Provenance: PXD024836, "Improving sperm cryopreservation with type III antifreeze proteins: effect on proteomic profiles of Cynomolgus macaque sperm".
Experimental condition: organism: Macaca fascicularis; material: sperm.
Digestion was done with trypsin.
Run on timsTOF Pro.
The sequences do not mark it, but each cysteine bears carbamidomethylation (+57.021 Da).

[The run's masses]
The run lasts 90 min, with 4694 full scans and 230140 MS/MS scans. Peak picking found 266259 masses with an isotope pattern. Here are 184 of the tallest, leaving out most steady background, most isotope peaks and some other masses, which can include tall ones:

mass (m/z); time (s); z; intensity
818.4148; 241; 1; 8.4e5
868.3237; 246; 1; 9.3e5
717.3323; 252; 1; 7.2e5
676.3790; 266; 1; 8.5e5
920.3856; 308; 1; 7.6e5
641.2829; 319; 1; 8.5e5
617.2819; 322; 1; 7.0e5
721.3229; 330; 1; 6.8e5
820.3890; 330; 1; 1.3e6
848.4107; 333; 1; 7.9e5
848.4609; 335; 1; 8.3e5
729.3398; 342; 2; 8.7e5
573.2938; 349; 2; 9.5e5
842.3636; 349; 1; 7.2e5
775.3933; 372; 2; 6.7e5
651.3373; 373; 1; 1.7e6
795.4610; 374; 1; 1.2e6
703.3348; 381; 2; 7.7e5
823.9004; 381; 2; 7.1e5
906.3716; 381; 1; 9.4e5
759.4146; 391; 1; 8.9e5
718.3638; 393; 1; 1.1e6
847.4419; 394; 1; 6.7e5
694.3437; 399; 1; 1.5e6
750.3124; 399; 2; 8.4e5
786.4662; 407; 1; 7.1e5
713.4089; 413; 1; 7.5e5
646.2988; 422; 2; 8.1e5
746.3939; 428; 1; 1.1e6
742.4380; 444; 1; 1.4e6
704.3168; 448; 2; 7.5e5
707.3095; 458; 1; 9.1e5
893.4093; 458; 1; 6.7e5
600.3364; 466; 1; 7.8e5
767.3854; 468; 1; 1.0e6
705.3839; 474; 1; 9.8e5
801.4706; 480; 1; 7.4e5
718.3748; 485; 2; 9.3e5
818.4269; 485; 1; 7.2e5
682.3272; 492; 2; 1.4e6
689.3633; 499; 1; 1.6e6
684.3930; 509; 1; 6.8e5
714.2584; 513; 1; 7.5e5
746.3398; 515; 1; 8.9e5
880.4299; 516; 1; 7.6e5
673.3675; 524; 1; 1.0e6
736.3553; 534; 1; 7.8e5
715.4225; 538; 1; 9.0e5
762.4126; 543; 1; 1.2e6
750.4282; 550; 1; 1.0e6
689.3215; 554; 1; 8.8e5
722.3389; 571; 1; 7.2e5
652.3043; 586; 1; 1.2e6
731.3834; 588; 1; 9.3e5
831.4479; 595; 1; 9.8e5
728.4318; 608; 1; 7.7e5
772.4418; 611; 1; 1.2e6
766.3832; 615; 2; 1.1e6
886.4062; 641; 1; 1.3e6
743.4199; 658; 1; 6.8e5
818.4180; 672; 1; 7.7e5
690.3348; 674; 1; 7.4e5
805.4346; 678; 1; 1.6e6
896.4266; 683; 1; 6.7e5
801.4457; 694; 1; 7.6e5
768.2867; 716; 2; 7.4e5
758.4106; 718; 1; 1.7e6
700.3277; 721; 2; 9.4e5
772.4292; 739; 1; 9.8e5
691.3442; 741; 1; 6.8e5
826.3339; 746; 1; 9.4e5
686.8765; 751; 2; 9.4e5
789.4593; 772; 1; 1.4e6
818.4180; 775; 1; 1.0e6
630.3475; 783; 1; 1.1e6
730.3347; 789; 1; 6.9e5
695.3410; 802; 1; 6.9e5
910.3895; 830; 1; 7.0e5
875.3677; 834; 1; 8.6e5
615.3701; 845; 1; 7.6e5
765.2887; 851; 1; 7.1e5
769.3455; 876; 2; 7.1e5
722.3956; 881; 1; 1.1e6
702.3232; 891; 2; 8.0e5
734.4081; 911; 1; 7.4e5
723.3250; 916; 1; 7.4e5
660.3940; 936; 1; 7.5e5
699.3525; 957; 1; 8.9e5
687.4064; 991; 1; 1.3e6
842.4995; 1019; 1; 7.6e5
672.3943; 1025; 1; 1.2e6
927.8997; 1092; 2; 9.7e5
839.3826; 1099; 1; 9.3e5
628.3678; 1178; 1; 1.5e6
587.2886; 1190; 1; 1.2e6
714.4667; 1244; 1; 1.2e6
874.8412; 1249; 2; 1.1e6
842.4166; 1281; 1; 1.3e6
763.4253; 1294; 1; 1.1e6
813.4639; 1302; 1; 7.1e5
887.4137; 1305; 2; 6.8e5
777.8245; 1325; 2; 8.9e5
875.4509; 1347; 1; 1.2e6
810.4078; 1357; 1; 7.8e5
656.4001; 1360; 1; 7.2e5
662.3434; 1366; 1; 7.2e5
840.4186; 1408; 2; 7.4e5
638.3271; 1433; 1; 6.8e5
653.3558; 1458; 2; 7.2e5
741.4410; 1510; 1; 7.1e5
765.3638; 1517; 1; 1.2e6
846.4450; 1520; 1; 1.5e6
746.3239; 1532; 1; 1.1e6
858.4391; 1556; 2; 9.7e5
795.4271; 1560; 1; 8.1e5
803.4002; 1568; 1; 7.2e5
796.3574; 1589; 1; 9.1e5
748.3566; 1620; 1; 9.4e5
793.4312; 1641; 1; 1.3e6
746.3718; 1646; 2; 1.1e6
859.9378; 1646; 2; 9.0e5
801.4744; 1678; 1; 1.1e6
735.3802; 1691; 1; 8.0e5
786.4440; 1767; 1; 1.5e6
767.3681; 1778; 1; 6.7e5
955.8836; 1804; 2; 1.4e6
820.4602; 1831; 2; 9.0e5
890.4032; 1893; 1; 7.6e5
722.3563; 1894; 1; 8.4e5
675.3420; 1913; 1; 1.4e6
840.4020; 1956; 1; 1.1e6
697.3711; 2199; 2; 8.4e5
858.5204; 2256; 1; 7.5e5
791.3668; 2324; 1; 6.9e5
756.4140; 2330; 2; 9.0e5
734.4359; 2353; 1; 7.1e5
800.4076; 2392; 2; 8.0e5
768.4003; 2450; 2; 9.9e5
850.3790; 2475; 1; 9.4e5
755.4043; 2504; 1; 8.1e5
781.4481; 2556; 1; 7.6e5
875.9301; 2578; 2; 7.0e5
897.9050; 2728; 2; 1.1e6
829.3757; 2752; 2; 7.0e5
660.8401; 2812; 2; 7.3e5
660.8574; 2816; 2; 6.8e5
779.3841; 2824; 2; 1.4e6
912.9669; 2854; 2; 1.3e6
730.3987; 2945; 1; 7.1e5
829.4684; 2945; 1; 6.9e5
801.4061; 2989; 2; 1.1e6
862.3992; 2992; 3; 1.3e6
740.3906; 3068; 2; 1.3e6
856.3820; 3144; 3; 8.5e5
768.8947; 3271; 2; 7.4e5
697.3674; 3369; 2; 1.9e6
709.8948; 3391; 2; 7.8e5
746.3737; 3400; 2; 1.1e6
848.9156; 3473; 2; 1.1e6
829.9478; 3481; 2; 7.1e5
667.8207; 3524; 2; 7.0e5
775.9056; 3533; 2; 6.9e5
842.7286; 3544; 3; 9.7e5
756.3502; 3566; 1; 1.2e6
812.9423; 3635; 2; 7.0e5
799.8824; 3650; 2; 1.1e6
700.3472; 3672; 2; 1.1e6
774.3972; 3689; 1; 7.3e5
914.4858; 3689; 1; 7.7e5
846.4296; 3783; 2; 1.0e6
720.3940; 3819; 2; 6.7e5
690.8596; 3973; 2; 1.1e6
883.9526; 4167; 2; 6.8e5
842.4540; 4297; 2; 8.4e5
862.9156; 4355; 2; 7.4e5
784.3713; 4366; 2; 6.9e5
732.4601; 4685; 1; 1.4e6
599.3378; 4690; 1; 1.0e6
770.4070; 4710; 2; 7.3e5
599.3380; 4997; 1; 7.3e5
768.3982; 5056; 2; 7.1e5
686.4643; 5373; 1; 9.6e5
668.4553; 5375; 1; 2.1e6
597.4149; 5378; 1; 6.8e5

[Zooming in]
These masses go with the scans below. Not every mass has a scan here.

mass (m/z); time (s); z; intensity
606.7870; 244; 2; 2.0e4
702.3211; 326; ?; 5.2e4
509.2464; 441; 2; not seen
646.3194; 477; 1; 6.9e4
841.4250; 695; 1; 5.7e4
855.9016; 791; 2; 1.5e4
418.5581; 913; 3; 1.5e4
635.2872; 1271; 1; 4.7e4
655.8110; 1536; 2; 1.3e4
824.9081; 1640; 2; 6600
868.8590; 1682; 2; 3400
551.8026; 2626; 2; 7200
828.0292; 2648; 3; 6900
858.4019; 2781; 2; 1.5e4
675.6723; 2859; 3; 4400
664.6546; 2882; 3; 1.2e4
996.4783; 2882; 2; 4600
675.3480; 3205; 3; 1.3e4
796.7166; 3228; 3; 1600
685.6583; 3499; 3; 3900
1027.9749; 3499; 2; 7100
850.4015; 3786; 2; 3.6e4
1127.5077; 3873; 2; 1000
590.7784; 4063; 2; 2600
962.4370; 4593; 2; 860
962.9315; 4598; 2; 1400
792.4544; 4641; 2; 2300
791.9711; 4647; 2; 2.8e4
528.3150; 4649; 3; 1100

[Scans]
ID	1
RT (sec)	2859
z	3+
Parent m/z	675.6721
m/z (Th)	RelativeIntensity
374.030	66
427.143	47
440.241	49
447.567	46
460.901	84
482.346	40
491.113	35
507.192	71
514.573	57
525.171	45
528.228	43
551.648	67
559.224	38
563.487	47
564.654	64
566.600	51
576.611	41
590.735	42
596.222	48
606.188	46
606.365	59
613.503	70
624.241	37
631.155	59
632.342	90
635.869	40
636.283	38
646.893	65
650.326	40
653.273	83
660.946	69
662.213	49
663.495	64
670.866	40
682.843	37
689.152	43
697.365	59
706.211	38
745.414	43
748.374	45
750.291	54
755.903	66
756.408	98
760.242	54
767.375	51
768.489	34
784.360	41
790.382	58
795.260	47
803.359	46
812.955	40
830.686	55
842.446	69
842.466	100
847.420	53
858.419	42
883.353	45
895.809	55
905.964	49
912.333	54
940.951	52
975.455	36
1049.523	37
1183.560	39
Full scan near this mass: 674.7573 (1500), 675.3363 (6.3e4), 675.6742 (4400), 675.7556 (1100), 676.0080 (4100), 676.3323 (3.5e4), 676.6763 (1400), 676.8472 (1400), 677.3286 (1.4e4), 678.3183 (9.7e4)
Proposed peptides:
1. SEDAIHTATEKPLGELWK (confidence 0.25)
2. AEINLYLQREFEKDEK (confidence 0.15)
The fragments do not clearly separate these candidates.
Peak annotations for the first candidate:
- 632.342: y5
- 745.414: y6
- 842.466: y7
- 528.228: b10++
- 1183.560: b11
- 697.365: b13++
- 790.382: b15++

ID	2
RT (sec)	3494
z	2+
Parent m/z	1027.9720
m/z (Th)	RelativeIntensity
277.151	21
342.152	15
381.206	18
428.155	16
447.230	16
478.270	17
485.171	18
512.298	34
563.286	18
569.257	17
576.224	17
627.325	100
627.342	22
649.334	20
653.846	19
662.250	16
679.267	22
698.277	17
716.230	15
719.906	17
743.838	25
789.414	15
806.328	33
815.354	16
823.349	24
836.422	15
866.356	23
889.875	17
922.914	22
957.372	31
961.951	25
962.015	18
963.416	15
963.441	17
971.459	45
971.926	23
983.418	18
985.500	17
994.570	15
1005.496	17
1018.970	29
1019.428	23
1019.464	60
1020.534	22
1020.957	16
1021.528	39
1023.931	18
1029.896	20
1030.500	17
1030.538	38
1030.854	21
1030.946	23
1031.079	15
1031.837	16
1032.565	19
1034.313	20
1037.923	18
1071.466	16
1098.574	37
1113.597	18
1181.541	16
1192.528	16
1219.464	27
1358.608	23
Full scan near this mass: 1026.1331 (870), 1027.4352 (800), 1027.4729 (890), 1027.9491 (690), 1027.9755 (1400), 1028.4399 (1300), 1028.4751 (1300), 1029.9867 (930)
Proposed peptides:
1. IPSITDPNFINNCLDAHN (confidence 0.30)
Peak annotations:
- 569.257: y5
- 957.372: y8
- 922.914: y16++
- 971.459: y17++
- 512.298: b5
- 627.342: b6
- 985.500: b9
- 1098.574: b10
- 961.951: b17++
- 1018.970: prec-H2O++
- 1019.464: prec-NH3++

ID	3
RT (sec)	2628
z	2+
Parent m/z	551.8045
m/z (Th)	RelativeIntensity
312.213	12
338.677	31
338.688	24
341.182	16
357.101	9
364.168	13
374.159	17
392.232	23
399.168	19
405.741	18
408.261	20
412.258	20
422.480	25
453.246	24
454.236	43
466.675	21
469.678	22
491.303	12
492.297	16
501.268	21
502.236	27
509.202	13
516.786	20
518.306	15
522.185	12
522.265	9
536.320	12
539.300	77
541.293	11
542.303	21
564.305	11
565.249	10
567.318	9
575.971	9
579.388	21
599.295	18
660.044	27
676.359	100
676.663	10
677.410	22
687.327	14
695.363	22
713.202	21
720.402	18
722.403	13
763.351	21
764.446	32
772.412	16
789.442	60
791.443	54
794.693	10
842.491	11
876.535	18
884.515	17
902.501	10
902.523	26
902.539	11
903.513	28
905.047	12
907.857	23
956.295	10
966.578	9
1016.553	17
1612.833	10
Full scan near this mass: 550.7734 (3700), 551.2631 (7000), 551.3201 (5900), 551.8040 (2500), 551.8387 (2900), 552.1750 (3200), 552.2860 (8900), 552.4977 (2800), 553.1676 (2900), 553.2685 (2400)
Proposed peptides:
1. AELIHLNHR (confidence 0.99)
Peak annotations:
- 539.300: y4
- 676.359: y5
- 338.688: y5++
- 789.442: y6
- 902.539: y7
- 564.305: b5
- 677.410: b6
- 791.443: b7
- 772.412: y6-NH3
- 536.320: a5

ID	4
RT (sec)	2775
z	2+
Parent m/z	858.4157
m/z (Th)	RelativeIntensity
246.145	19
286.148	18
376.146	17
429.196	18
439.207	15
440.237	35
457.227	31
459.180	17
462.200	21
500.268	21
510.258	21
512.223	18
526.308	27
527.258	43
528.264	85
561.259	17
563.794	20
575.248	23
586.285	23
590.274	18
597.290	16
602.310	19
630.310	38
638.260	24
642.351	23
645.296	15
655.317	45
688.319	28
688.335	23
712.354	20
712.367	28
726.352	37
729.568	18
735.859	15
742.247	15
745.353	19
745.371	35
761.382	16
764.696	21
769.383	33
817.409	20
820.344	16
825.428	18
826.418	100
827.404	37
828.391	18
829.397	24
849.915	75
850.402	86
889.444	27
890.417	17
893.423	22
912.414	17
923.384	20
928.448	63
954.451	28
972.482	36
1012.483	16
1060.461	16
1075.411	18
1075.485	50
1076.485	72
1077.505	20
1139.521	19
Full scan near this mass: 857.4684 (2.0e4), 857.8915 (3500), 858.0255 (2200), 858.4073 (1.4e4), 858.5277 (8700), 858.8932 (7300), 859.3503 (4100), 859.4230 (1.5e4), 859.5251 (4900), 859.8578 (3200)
Proposed peptides:
1. EVIDAIM(+15.99)TTAQSHQR (confidence 0.99)
Peak annotations:
- 440.237: y3
- 527.258: y4
- 655.317: y5
- 726.352: y6
- 827.404: y7
- 928.448: y8
- 1075.485: y9
- 630.310: y11++
- 457.227: b4
- 528.264: b5
- 889.444: b8
- 286.148: y2-NH3
- 586.285: y10-NH3++
- 735.859: y13-NH3++
- 439.207: b4-H2O
- 510.258: b5-H2O
- 825.428: b8-CH4SO
- 972.482: b9-H2O
- 500.268: a5
- 826.418: prec-CH4SO++
- 849.915: prec-NH3++

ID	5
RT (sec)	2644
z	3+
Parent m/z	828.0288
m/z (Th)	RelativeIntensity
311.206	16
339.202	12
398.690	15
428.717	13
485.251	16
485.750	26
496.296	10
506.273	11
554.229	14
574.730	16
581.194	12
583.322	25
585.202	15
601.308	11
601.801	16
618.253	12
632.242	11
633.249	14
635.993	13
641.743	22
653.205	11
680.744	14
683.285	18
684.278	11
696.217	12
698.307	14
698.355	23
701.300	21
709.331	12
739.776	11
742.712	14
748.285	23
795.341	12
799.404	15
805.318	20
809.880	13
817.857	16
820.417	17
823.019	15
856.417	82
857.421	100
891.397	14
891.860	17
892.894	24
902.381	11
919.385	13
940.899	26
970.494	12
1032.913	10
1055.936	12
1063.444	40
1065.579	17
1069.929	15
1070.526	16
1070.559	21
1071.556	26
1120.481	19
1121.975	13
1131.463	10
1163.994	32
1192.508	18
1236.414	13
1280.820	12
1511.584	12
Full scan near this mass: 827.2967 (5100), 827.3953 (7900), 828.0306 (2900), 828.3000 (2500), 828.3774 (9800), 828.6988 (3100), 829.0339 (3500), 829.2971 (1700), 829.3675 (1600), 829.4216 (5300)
Proposed peptides:
1. VGSIDNDFCGTDMTIGTDSALHR (confidence 0.99)
Peak annotations:
- 496.296: y4
- 583.322: y5
- 698.355: y6
- 799.404: y7
- 856.417: y8
- 428.717: y8++
- 485.251: y9++
- 1070.559: y10
- 601.308: y11++
- 709.331: y13++
- 817.857: y15++
- 891.397: y16++
- 1063.444: y19++
- 701.300: b7
- 339.202: b4-H2O
- 683.285: b7-H2O
- 684.278: b7-NH3
- 1071.556: y10 13C

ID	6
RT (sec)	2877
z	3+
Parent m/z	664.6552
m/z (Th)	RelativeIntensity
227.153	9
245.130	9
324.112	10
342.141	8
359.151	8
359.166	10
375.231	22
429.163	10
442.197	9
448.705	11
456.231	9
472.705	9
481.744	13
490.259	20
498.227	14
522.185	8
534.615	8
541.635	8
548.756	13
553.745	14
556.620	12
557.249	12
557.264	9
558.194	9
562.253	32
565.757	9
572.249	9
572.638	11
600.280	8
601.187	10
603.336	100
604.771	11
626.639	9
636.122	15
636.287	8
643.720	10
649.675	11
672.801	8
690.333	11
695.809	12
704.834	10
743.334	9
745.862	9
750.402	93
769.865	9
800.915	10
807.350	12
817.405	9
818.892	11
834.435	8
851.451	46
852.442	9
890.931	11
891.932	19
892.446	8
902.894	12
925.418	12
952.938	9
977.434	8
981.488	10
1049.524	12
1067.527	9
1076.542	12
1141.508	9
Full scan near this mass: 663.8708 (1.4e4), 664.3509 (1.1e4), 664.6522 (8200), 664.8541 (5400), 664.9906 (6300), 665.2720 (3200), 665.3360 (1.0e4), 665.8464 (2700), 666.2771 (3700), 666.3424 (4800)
Proposed peptides:
1. NPFPKPDESETFIDSIR (confidence 0.99)
Peak annotations:
- 375.231: y3
- 490.259: y4
- 603.336: y5
- 750.402: y6
- 851.451: y7
- 1067.527: y9
- 704.834: y12++
- 817.405: y14++
- 890.931: y15++
- 626.639: y16+++
- 359.166: b3
- 456.231: b4
- 925.418: b8
- 1141.508: b10
- 834.435: y7-NH3
- 481.744: y8-H2O++
- 1049.524: y9-H2O
- 695.809: y12-H2O++
- 342.141: b3-NH3
- 498.227: b9-NH3++
- 562.253: b10-H2O++
- 743.334: b13-NH3++
- 558.194: internal PDESE

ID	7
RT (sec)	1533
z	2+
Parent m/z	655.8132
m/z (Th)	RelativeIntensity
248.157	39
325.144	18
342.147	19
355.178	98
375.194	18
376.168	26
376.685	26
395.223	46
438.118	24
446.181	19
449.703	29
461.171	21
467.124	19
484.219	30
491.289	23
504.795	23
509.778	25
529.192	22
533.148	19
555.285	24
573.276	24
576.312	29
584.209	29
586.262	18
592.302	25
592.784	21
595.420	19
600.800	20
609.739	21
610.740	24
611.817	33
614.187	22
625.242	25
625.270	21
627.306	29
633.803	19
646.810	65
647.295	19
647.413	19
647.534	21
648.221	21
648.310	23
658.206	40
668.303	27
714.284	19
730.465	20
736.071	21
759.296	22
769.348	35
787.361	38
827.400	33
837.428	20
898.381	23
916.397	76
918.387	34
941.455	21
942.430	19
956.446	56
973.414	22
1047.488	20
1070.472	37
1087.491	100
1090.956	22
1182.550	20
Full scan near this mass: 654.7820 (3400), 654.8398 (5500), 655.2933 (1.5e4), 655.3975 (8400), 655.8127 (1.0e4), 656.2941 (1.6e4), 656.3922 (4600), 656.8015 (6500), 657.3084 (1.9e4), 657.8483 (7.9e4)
Proposed peptides: not identified

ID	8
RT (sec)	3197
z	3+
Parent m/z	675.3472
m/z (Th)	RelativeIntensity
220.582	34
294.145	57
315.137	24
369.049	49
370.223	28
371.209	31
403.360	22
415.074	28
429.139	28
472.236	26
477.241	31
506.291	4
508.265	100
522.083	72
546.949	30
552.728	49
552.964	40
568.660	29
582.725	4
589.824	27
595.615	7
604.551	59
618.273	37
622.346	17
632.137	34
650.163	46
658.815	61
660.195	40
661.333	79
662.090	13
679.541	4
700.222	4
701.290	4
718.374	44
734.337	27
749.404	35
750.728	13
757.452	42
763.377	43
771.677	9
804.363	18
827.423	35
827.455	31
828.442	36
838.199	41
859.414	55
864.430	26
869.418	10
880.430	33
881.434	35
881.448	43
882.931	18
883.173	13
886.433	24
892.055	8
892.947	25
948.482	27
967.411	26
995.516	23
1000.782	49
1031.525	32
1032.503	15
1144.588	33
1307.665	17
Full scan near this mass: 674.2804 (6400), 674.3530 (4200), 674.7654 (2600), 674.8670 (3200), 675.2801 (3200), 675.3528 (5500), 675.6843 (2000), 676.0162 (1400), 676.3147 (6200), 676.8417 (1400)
Proposed peptides:
1. GALEPHINAQIMQLHHSK (confidence 0.80)
Peak annotations:
- 371.209: y3
- 508.265: y4
- 749.404: y6
- 880.430: y7
- 948.482: y16++
- 718.374: b7
- 1031.525: b10
- 1144.588: b11
- 827.423: b15++
- 882.931: y15-H2O++
- 294.145: b6-H2O++
- 886.433: b9-NH3
- 477.241: internal LEPH
- 881.434: y7 13C

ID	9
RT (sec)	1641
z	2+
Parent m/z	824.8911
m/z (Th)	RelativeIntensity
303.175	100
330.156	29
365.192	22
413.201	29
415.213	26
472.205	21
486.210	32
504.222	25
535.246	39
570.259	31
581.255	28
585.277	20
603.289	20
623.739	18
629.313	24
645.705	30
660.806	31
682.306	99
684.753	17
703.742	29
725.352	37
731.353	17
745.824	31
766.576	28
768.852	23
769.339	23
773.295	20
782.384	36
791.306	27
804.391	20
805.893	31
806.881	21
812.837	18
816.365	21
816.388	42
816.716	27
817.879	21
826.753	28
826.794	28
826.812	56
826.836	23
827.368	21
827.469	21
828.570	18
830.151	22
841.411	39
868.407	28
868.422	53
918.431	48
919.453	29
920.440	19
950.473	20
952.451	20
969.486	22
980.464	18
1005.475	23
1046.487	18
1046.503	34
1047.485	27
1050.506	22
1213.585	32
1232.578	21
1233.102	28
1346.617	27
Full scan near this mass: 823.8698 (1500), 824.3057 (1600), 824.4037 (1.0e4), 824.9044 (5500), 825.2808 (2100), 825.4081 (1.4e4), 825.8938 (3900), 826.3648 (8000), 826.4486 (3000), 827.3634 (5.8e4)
Proposed peptides:
1. LSESSVQHVTYDQR (confidence 0.99)
Peak annotations:
- 303.175: y2
- 581.255: y4
- 682.306: y5
- 918.431: y7
- 1046.503: y8
- 1232.578: y10
- 330.156: b3
- 504.222: b5
- 603.289: b6
- 731.353: b7
- 868.422: b8
- 1346.617: b12
- 486.210: b5-H2O
- 585.277: b6-H2O
- 950.473: b9-NH3
- 1050.506: b10-H2O
- 1213.585: b11-H2O
- 816.388: prec-NH3++
- 365.192: internal VQH

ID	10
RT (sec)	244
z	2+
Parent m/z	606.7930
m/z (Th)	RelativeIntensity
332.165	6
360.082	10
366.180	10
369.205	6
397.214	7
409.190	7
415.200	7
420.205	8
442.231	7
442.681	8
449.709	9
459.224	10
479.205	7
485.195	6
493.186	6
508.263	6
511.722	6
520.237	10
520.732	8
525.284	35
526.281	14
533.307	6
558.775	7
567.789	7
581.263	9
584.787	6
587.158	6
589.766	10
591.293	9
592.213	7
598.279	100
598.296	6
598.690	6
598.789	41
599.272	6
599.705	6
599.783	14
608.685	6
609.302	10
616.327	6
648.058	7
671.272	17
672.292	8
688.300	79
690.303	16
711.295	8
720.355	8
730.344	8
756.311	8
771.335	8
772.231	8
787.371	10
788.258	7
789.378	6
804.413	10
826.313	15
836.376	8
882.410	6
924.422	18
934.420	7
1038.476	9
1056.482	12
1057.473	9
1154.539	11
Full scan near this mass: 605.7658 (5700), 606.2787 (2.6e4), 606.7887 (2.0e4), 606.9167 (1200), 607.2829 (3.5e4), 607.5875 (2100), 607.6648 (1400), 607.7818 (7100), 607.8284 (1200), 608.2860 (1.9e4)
Proposed peptides:
1. RGEVMDVHNR (confidence 0.95)
Peak annotations:
- 525.284: y4
- 1056.482: y9
- 442.231: b4
- 688.300: b6
- 787.371: b7
- 924.422: b8
- 1038.476: b9
- 409.190: y3-NH3
- 508.263: y4-NH3
- 520.237: y9-NH3++
- 671.272: b6-NH3
- 598.279: prec-NH3++

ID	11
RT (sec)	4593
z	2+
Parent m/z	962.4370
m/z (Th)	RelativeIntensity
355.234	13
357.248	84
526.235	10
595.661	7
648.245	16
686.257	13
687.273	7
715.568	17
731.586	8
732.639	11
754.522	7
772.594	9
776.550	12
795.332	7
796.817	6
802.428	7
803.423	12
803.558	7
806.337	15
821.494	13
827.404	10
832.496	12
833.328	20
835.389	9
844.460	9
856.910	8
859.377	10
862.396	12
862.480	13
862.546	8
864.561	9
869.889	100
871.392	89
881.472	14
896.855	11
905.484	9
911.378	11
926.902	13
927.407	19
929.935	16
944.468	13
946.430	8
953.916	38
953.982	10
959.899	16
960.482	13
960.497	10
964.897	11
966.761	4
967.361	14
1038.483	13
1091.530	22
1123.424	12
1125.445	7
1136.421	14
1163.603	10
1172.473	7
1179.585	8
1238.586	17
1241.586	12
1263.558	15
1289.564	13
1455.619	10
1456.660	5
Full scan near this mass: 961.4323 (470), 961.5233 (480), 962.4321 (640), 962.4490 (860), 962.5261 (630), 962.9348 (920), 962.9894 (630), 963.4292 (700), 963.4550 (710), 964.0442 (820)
Proposed peptides:
1. ANPWGCFMGTWQMPLK (confidence 0.90)
Peak annotations:
- 357.248: y3
- 802.428: y6
- 960.497: y8
- 1091.530: y9
- 1238.586: y10
- 1455.619: y12
- 869.889: y14++
- 926.902: y15++
- 526.235: b5
- 686.257: b6
- 833.328: b7
- 953.916: prec-NH3++
- 927.407: y15++ 13C

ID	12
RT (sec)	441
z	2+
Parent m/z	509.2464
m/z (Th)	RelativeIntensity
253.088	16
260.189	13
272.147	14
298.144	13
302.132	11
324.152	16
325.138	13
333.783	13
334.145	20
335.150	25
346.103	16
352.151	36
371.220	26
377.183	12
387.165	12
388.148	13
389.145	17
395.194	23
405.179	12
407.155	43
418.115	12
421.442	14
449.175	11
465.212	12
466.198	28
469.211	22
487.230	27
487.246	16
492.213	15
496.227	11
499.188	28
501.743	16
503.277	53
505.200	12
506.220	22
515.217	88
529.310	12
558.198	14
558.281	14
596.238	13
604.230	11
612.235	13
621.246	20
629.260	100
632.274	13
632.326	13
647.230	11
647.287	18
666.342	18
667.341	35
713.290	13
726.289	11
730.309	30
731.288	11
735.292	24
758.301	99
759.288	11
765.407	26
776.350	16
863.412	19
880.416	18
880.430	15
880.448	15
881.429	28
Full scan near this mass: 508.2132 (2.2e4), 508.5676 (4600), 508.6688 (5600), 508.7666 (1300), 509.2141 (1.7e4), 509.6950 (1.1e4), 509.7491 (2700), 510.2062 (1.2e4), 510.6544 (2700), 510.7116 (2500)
Proposed peptides:
1. HDVYNELK (confidence 0.99)
Peak annotations:
- 260.189: y2
- 503.277: y4
- 666.342: y5
- 765.407: y6
- 880.448: y7
- 253.088: b2
- 352.151: b3
- 515.217: b4
- 629.260: b5
- 758.301: b6
- 371.220: y3-H2O
- 863.412: y7-NH3
- 334.145: b3-H2O
- 612.235: b5-NH3
- 730.309: a6
- 506.220: internal VYNE

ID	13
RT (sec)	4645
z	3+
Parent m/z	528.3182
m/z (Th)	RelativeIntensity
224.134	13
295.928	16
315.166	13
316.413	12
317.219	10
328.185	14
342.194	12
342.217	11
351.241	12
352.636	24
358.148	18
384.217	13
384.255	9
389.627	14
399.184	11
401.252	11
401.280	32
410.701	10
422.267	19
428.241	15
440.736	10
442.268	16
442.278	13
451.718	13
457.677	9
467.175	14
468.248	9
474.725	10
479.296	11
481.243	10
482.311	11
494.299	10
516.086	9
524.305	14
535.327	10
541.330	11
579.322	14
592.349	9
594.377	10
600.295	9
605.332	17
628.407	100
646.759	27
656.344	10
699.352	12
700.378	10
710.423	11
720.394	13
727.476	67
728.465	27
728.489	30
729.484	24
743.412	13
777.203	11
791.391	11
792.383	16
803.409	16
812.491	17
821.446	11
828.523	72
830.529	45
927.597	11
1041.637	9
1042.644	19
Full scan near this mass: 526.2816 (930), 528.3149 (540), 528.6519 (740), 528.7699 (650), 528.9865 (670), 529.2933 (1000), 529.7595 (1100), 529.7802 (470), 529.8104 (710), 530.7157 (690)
Proposed peptides:
1. DIVLTNVTVVQLLR (confidence 0.99)
Peak annotations:
- 401.280: y3
- 628.407: y5
- 727.476: y6
- 828.523: y7
- 927.597: y8
- 1041.637: y9
- 328.185: b3
- 656.344: b6
- 384.255: y3-NH3
- 524.305: b5-H2O
- 315.166: internal TNV

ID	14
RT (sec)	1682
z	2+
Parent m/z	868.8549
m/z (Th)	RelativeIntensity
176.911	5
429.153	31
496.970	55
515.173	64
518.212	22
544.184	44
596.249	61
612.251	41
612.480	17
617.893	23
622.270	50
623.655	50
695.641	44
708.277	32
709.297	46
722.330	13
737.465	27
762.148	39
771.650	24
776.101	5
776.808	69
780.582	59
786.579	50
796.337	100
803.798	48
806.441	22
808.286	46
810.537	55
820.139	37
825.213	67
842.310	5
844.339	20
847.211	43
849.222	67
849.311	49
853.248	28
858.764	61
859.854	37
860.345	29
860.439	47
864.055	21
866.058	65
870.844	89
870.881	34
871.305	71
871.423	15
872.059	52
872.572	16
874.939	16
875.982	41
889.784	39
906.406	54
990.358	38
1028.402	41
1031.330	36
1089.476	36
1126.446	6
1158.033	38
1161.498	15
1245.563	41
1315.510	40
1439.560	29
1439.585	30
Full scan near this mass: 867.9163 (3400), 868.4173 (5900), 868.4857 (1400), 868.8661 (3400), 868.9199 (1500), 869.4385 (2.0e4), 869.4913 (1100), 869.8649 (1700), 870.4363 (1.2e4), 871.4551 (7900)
Proposed peptides:
1. PSNPTDDDVSSGSSSER (confidence 0.75)
Peak annotations:
- 622.270: y6
- 709.297: y7
- 796.337: y8
- 776.808: y15++
- 612.251: b6
- 842.310: b8
- 1028.402: b10
- 859.854: prec-H2O++
- 860.345: prec-NH3++

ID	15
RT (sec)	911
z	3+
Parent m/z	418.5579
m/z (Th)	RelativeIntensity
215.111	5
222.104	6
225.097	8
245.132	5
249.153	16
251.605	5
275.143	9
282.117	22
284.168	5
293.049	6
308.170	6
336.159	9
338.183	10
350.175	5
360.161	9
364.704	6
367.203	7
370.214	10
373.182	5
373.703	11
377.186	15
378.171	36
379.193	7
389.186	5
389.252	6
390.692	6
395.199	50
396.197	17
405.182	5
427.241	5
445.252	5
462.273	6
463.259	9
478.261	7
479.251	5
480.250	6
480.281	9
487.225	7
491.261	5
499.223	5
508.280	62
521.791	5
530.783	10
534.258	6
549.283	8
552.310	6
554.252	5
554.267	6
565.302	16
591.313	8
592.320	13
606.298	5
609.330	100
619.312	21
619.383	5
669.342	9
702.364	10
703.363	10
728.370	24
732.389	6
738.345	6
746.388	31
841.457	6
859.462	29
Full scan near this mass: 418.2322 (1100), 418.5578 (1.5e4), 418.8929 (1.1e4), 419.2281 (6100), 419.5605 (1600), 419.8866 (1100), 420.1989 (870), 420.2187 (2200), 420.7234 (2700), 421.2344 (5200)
Proposed peptides:
1. GHSLLHTLYGR (confidence 0.99)
Peak annotations:
- 609.330: y5
- 282.117: b3
- 395.199: b4
- 508.280: b5
- 746.388: b7
- 859.462: b8
- 215.111: y2-NH3
- 378.171: y3-NH3
- 491.261: y4-NH3
- 591.313: y5-H2O
- 478.261: y8-NH3++
- 377.186: b4-H2O
- 728.370: b7-H2O
- 841.457: b8-H2O
- 367.203: a4
- 225.097: internal HS

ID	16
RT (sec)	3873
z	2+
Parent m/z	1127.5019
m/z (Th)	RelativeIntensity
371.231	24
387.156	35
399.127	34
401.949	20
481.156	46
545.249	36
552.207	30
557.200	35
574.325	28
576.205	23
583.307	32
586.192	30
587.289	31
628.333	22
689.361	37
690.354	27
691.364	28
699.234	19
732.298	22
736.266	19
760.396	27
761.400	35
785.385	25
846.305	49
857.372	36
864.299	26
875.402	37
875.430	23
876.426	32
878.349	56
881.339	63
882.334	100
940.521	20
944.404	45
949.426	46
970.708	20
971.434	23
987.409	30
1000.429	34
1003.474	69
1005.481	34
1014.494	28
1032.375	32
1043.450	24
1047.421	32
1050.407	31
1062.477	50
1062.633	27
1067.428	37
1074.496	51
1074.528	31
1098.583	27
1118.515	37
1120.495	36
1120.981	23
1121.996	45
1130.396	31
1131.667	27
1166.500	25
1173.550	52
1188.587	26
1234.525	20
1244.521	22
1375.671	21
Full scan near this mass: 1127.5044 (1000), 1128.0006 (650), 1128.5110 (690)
Proposed peptides:
1. MSETGNNFWLAQDAN(+0.98)GAIWK (confidence 0.65)
Peak annotations:
- 574.325: y5
- 689.361: y6
- 760.396: y7
- 875.430: y8
- 1003.474: y9
- 1074.528: y10
- 881.339: b8
- 1067.428: b9
- 1050.407: b9-NH3
- 1234.525: b11-NH3
- 1118.515: prec-H2O++

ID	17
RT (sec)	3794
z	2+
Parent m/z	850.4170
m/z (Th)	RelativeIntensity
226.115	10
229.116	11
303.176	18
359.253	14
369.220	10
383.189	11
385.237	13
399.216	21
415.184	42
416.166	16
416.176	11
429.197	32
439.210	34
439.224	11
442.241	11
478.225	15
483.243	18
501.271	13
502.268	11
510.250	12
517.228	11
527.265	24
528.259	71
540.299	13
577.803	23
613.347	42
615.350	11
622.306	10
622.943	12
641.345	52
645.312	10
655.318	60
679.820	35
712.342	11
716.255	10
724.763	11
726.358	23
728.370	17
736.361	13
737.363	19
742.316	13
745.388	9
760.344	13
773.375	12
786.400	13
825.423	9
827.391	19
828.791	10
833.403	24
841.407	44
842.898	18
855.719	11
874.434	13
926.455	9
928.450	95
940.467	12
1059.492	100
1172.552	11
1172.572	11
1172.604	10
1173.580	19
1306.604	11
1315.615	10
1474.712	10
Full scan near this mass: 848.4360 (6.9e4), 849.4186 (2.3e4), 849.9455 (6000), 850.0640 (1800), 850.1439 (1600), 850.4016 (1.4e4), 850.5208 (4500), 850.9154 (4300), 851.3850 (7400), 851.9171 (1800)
Against scan 4, this peptide measures about 16.00 Da lighter. Shared peaks include scan 4's b5, y4, y5, y6 and y8. Shifted by that mass, divided by the ion's charge: scan 4's y9 to 1059.492, y11++ to 622.306.
Proposed peptides:
1. EVIDAIMTTAQSHQR (confidence 0.99)
Peak annotations:
- 303.176: y2
- 527.265: y4
- 655.318: y5
- 726.358: y6
- 928.450: y8
- 1059.492: y9
- 1172.572: y10
- 622.306: y11++
- 679.820: y12++
- 736.361: y13++
- 229.116: b2
- 528.259: b5
- 641.345: b6
- 1173.580: b11
- 439.210: b4-H2O
- 510.250: b5-H2O
- 613.347: a6
- 841.407: prec-H2O++

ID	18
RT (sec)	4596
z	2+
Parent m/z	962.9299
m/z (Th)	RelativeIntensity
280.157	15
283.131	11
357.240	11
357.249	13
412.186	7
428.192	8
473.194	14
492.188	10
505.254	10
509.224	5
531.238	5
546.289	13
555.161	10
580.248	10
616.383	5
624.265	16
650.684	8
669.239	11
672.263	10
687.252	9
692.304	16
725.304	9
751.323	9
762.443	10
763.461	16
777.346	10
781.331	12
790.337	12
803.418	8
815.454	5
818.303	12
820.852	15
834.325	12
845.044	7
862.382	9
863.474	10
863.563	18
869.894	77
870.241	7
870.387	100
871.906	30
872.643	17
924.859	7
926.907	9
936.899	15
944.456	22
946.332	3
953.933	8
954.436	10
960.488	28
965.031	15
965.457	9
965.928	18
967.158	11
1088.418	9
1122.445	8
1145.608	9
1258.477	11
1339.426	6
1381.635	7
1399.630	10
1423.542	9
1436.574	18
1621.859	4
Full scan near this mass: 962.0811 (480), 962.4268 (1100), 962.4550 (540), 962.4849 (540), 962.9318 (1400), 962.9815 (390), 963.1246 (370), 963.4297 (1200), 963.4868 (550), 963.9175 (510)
Proposed peptides:
1. ANPWGCFMGTWQMPLK isolated at M+1 (confidence 0.85)
Peak annotations:
- 357.249: y3
- 960.488: y8
- 869.894: y14++
- 926.907: y15++
- 1122.445: b10
- 1436.574: b12
- 669.239: b6-NH3
- 953.933: prec-NH3++
- 954.436: prec-NH3++ 13C

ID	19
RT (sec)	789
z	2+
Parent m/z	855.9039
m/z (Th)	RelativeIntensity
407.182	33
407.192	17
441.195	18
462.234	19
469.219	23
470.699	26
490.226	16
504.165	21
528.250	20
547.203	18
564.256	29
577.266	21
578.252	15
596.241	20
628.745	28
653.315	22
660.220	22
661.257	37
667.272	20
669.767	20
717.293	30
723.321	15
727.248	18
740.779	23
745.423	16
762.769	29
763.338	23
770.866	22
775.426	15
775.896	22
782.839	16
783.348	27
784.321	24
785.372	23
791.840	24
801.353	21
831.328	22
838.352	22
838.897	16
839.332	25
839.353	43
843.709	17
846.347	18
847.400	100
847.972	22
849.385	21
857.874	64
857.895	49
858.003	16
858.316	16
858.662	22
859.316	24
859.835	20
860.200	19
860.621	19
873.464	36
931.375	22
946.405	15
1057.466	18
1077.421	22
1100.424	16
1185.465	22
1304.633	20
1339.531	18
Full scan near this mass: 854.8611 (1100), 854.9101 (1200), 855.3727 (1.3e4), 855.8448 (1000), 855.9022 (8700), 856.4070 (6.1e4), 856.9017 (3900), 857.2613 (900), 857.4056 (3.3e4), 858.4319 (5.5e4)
Proposed peptides:
1. KYDTSQDEQNELLK (confidence 0.90)
Peak annotations:
- 873.464: y7
- 1304.633: y11
- 407.192: b3
- 723.321: b6
- 838.352: b7
- 669.767: b11++
- 783.348: y13-NH3++
- 490.226: b4-H2O
- 577.266: b5-H2O
- 578.252: b5-NH3
- 1077.421: b9-H2O
- 596.241: b10-H2O++
- 661.257: b11-NH3++
- 847.400: prec-NH3++

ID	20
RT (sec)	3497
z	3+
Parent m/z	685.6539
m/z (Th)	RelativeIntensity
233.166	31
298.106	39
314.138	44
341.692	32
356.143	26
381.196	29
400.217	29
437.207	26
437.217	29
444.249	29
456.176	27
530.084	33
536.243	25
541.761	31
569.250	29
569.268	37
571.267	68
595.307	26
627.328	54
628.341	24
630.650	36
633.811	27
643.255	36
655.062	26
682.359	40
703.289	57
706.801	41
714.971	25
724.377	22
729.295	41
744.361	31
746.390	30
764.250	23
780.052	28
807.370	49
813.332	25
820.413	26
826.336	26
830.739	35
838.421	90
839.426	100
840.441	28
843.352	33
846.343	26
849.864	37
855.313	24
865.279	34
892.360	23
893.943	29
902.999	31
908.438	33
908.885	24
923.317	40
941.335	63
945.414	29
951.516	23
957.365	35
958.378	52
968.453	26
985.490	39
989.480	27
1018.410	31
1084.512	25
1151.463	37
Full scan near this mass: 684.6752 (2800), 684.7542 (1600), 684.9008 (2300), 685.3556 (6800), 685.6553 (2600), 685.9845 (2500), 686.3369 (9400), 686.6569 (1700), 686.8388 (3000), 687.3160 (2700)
Proposed peptides:
1. IPSITDPNFINNCLDAHN (confidence 0.99)
Peak annotations:
- 456.176: y4
- 569.268: y5
- 729.295: y6
- 843.352: y7
- 957.365: y8
- 627.328: b6
- 724.377: b7
- 838.421: b8
- 985.490: b9
- 356.143: y6-H2O++
- 820.413: b8-H2O
- 968.453: b9-NH3
- 437.207: internal LDAH

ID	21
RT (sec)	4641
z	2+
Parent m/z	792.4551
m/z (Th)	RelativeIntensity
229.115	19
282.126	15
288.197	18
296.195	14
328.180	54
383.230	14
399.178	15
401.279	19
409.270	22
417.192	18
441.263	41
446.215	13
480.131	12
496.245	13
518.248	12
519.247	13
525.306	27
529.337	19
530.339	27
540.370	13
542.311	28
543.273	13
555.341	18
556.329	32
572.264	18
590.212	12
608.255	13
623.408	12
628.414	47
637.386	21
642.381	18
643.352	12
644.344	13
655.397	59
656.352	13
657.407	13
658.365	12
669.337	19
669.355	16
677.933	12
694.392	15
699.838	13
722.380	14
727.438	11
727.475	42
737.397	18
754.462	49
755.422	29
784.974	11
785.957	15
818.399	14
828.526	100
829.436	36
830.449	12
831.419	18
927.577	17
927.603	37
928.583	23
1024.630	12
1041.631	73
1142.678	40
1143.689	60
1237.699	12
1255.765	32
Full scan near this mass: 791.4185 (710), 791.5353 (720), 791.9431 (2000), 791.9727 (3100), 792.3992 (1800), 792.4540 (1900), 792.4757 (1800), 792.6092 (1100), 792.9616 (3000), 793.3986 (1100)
Proposed peptides:
1. DIVLTNVTVVQLLR isolated at M+1 (confidence 0.90)
Peak annotations:
- 288.197: y2
- 401.279: y3
- 529.337: y4
- 628.414: y5
- 727.475: y6
- 828.526: y7
- 927.603: y8
- 1041.631: y9
- 1142.678: y10
- 1255.765: y11
- 677.933: y12++
- 229.115: b2
- 328.180: b3
- 441.263: b4
- 542.311: b5
- 656.352: b6
- 755.422: b7
- 1024.630: y9-NH3
- 737.397: b7-H2O
- 530.339: y4 13C
- 1143.689: y10 13C

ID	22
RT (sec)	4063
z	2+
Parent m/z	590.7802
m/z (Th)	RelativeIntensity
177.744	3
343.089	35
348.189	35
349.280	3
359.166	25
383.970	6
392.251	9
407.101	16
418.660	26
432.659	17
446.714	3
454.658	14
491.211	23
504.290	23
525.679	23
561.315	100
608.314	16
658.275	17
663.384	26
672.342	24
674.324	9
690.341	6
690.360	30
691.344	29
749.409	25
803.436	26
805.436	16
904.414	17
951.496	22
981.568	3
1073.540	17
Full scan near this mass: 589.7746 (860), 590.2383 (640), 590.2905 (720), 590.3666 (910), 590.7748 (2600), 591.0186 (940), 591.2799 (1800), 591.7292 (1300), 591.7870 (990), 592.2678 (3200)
Proposed peptides:
1. DDFIECLLR (confidence 0.75)
Peak annotations:
- 561.315: y4
- 690.360: y5
- 803.436: y6
- 491.211: b4
- 672.342: y5-H2O

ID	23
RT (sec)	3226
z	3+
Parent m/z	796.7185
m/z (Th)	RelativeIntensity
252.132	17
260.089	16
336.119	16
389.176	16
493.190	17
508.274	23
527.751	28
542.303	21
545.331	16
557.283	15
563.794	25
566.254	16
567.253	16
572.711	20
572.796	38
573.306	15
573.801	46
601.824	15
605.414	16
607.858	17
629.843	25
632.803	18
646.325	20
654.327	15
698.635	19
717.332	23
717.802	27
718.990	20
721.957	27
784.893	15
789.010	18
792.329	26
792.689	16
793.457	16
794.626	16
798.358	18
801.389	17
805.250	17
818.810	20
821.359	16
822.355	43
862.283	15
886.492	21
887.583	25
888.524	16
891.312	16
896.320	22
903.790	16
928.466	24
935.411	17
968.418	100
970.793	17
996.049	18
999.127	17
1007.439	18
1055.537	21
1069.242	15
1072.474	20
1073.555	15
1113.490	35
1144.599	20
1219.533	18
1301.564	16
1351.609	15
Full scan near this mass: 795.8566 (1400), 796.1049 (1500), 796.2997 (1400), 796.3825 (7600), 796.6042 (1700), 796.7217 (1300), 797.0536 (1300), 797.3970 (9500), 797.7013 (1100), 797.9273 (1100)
Proposed peptides:
1. GPLLHISPAEELYFGNTESGEK (confidence 0.60)
Peak annotations:
- 821.359: y8
- 968.418: y9
- 566.254: y10++
- 886.492: b9
- 508.274: b10++
- 1144.599: b11
- 572.796: b11++
- 1113.490: y10-H2O
- 563.794: b11-H2O++

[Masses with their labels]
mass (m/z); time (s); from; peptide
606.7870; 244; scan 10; RGEVMDVHNR
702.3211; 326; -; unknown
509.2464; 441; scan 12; HDVYNELK
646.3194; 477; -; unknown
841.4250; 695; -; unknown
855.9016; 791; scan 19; KYDTSQDEQNELLK
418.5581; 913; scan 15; GHSLLHTLYGR
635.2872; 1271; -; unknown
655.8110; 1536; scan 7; unknown
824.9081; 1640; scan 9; LSESSVQHVTYDQR
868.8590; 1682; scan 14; PSNPTDDDVSSGSSSER (uncertain)
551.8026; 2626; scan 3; AELIHLNHR
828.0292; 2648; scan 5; VGSIDNDFCGTDMTIGTDSALHR
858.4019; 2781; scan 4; EVIDAIM(+15.99)TTAQSHQR
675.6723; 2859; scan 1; SEDAIHTATEKPLGELWK (only a guess)
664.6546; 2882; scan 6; NPFPKPDESETFIDSIR
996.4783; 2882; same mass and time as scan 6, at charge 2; NPFPKPDESETFIDSIR
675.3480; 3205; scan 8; GALEPHINAQIMQLHHSK (uncertain)
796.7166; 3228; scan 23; GPLLHISPAEELYFGNTESGEK (uncertain)
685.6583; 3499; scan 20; IPSITDPNFINNCLDAHN
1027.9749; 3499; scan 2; IPSITDPNFINNCLDAHN (only a guess)
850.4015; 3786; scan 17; EVIDAIMTTAQSHQR
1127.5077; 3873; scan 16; MSETGNNFWLAQDAN(+0.98)GAIWK (uncertain)
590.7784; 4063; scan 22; DDFIECLLR (uncertain)
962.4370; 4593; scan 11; ANPWGCFMGTWQMPLK
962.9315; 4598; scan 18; ANPWGCFMGTWQMPLK isolated at M+1
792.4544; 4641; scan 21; DIVLTNVTVVQLLR isolated at M+1
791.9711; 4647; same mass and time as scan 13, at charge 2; DIVLTNVTVVQLLR
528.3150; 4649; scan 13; DIVLTNVTVVQLLR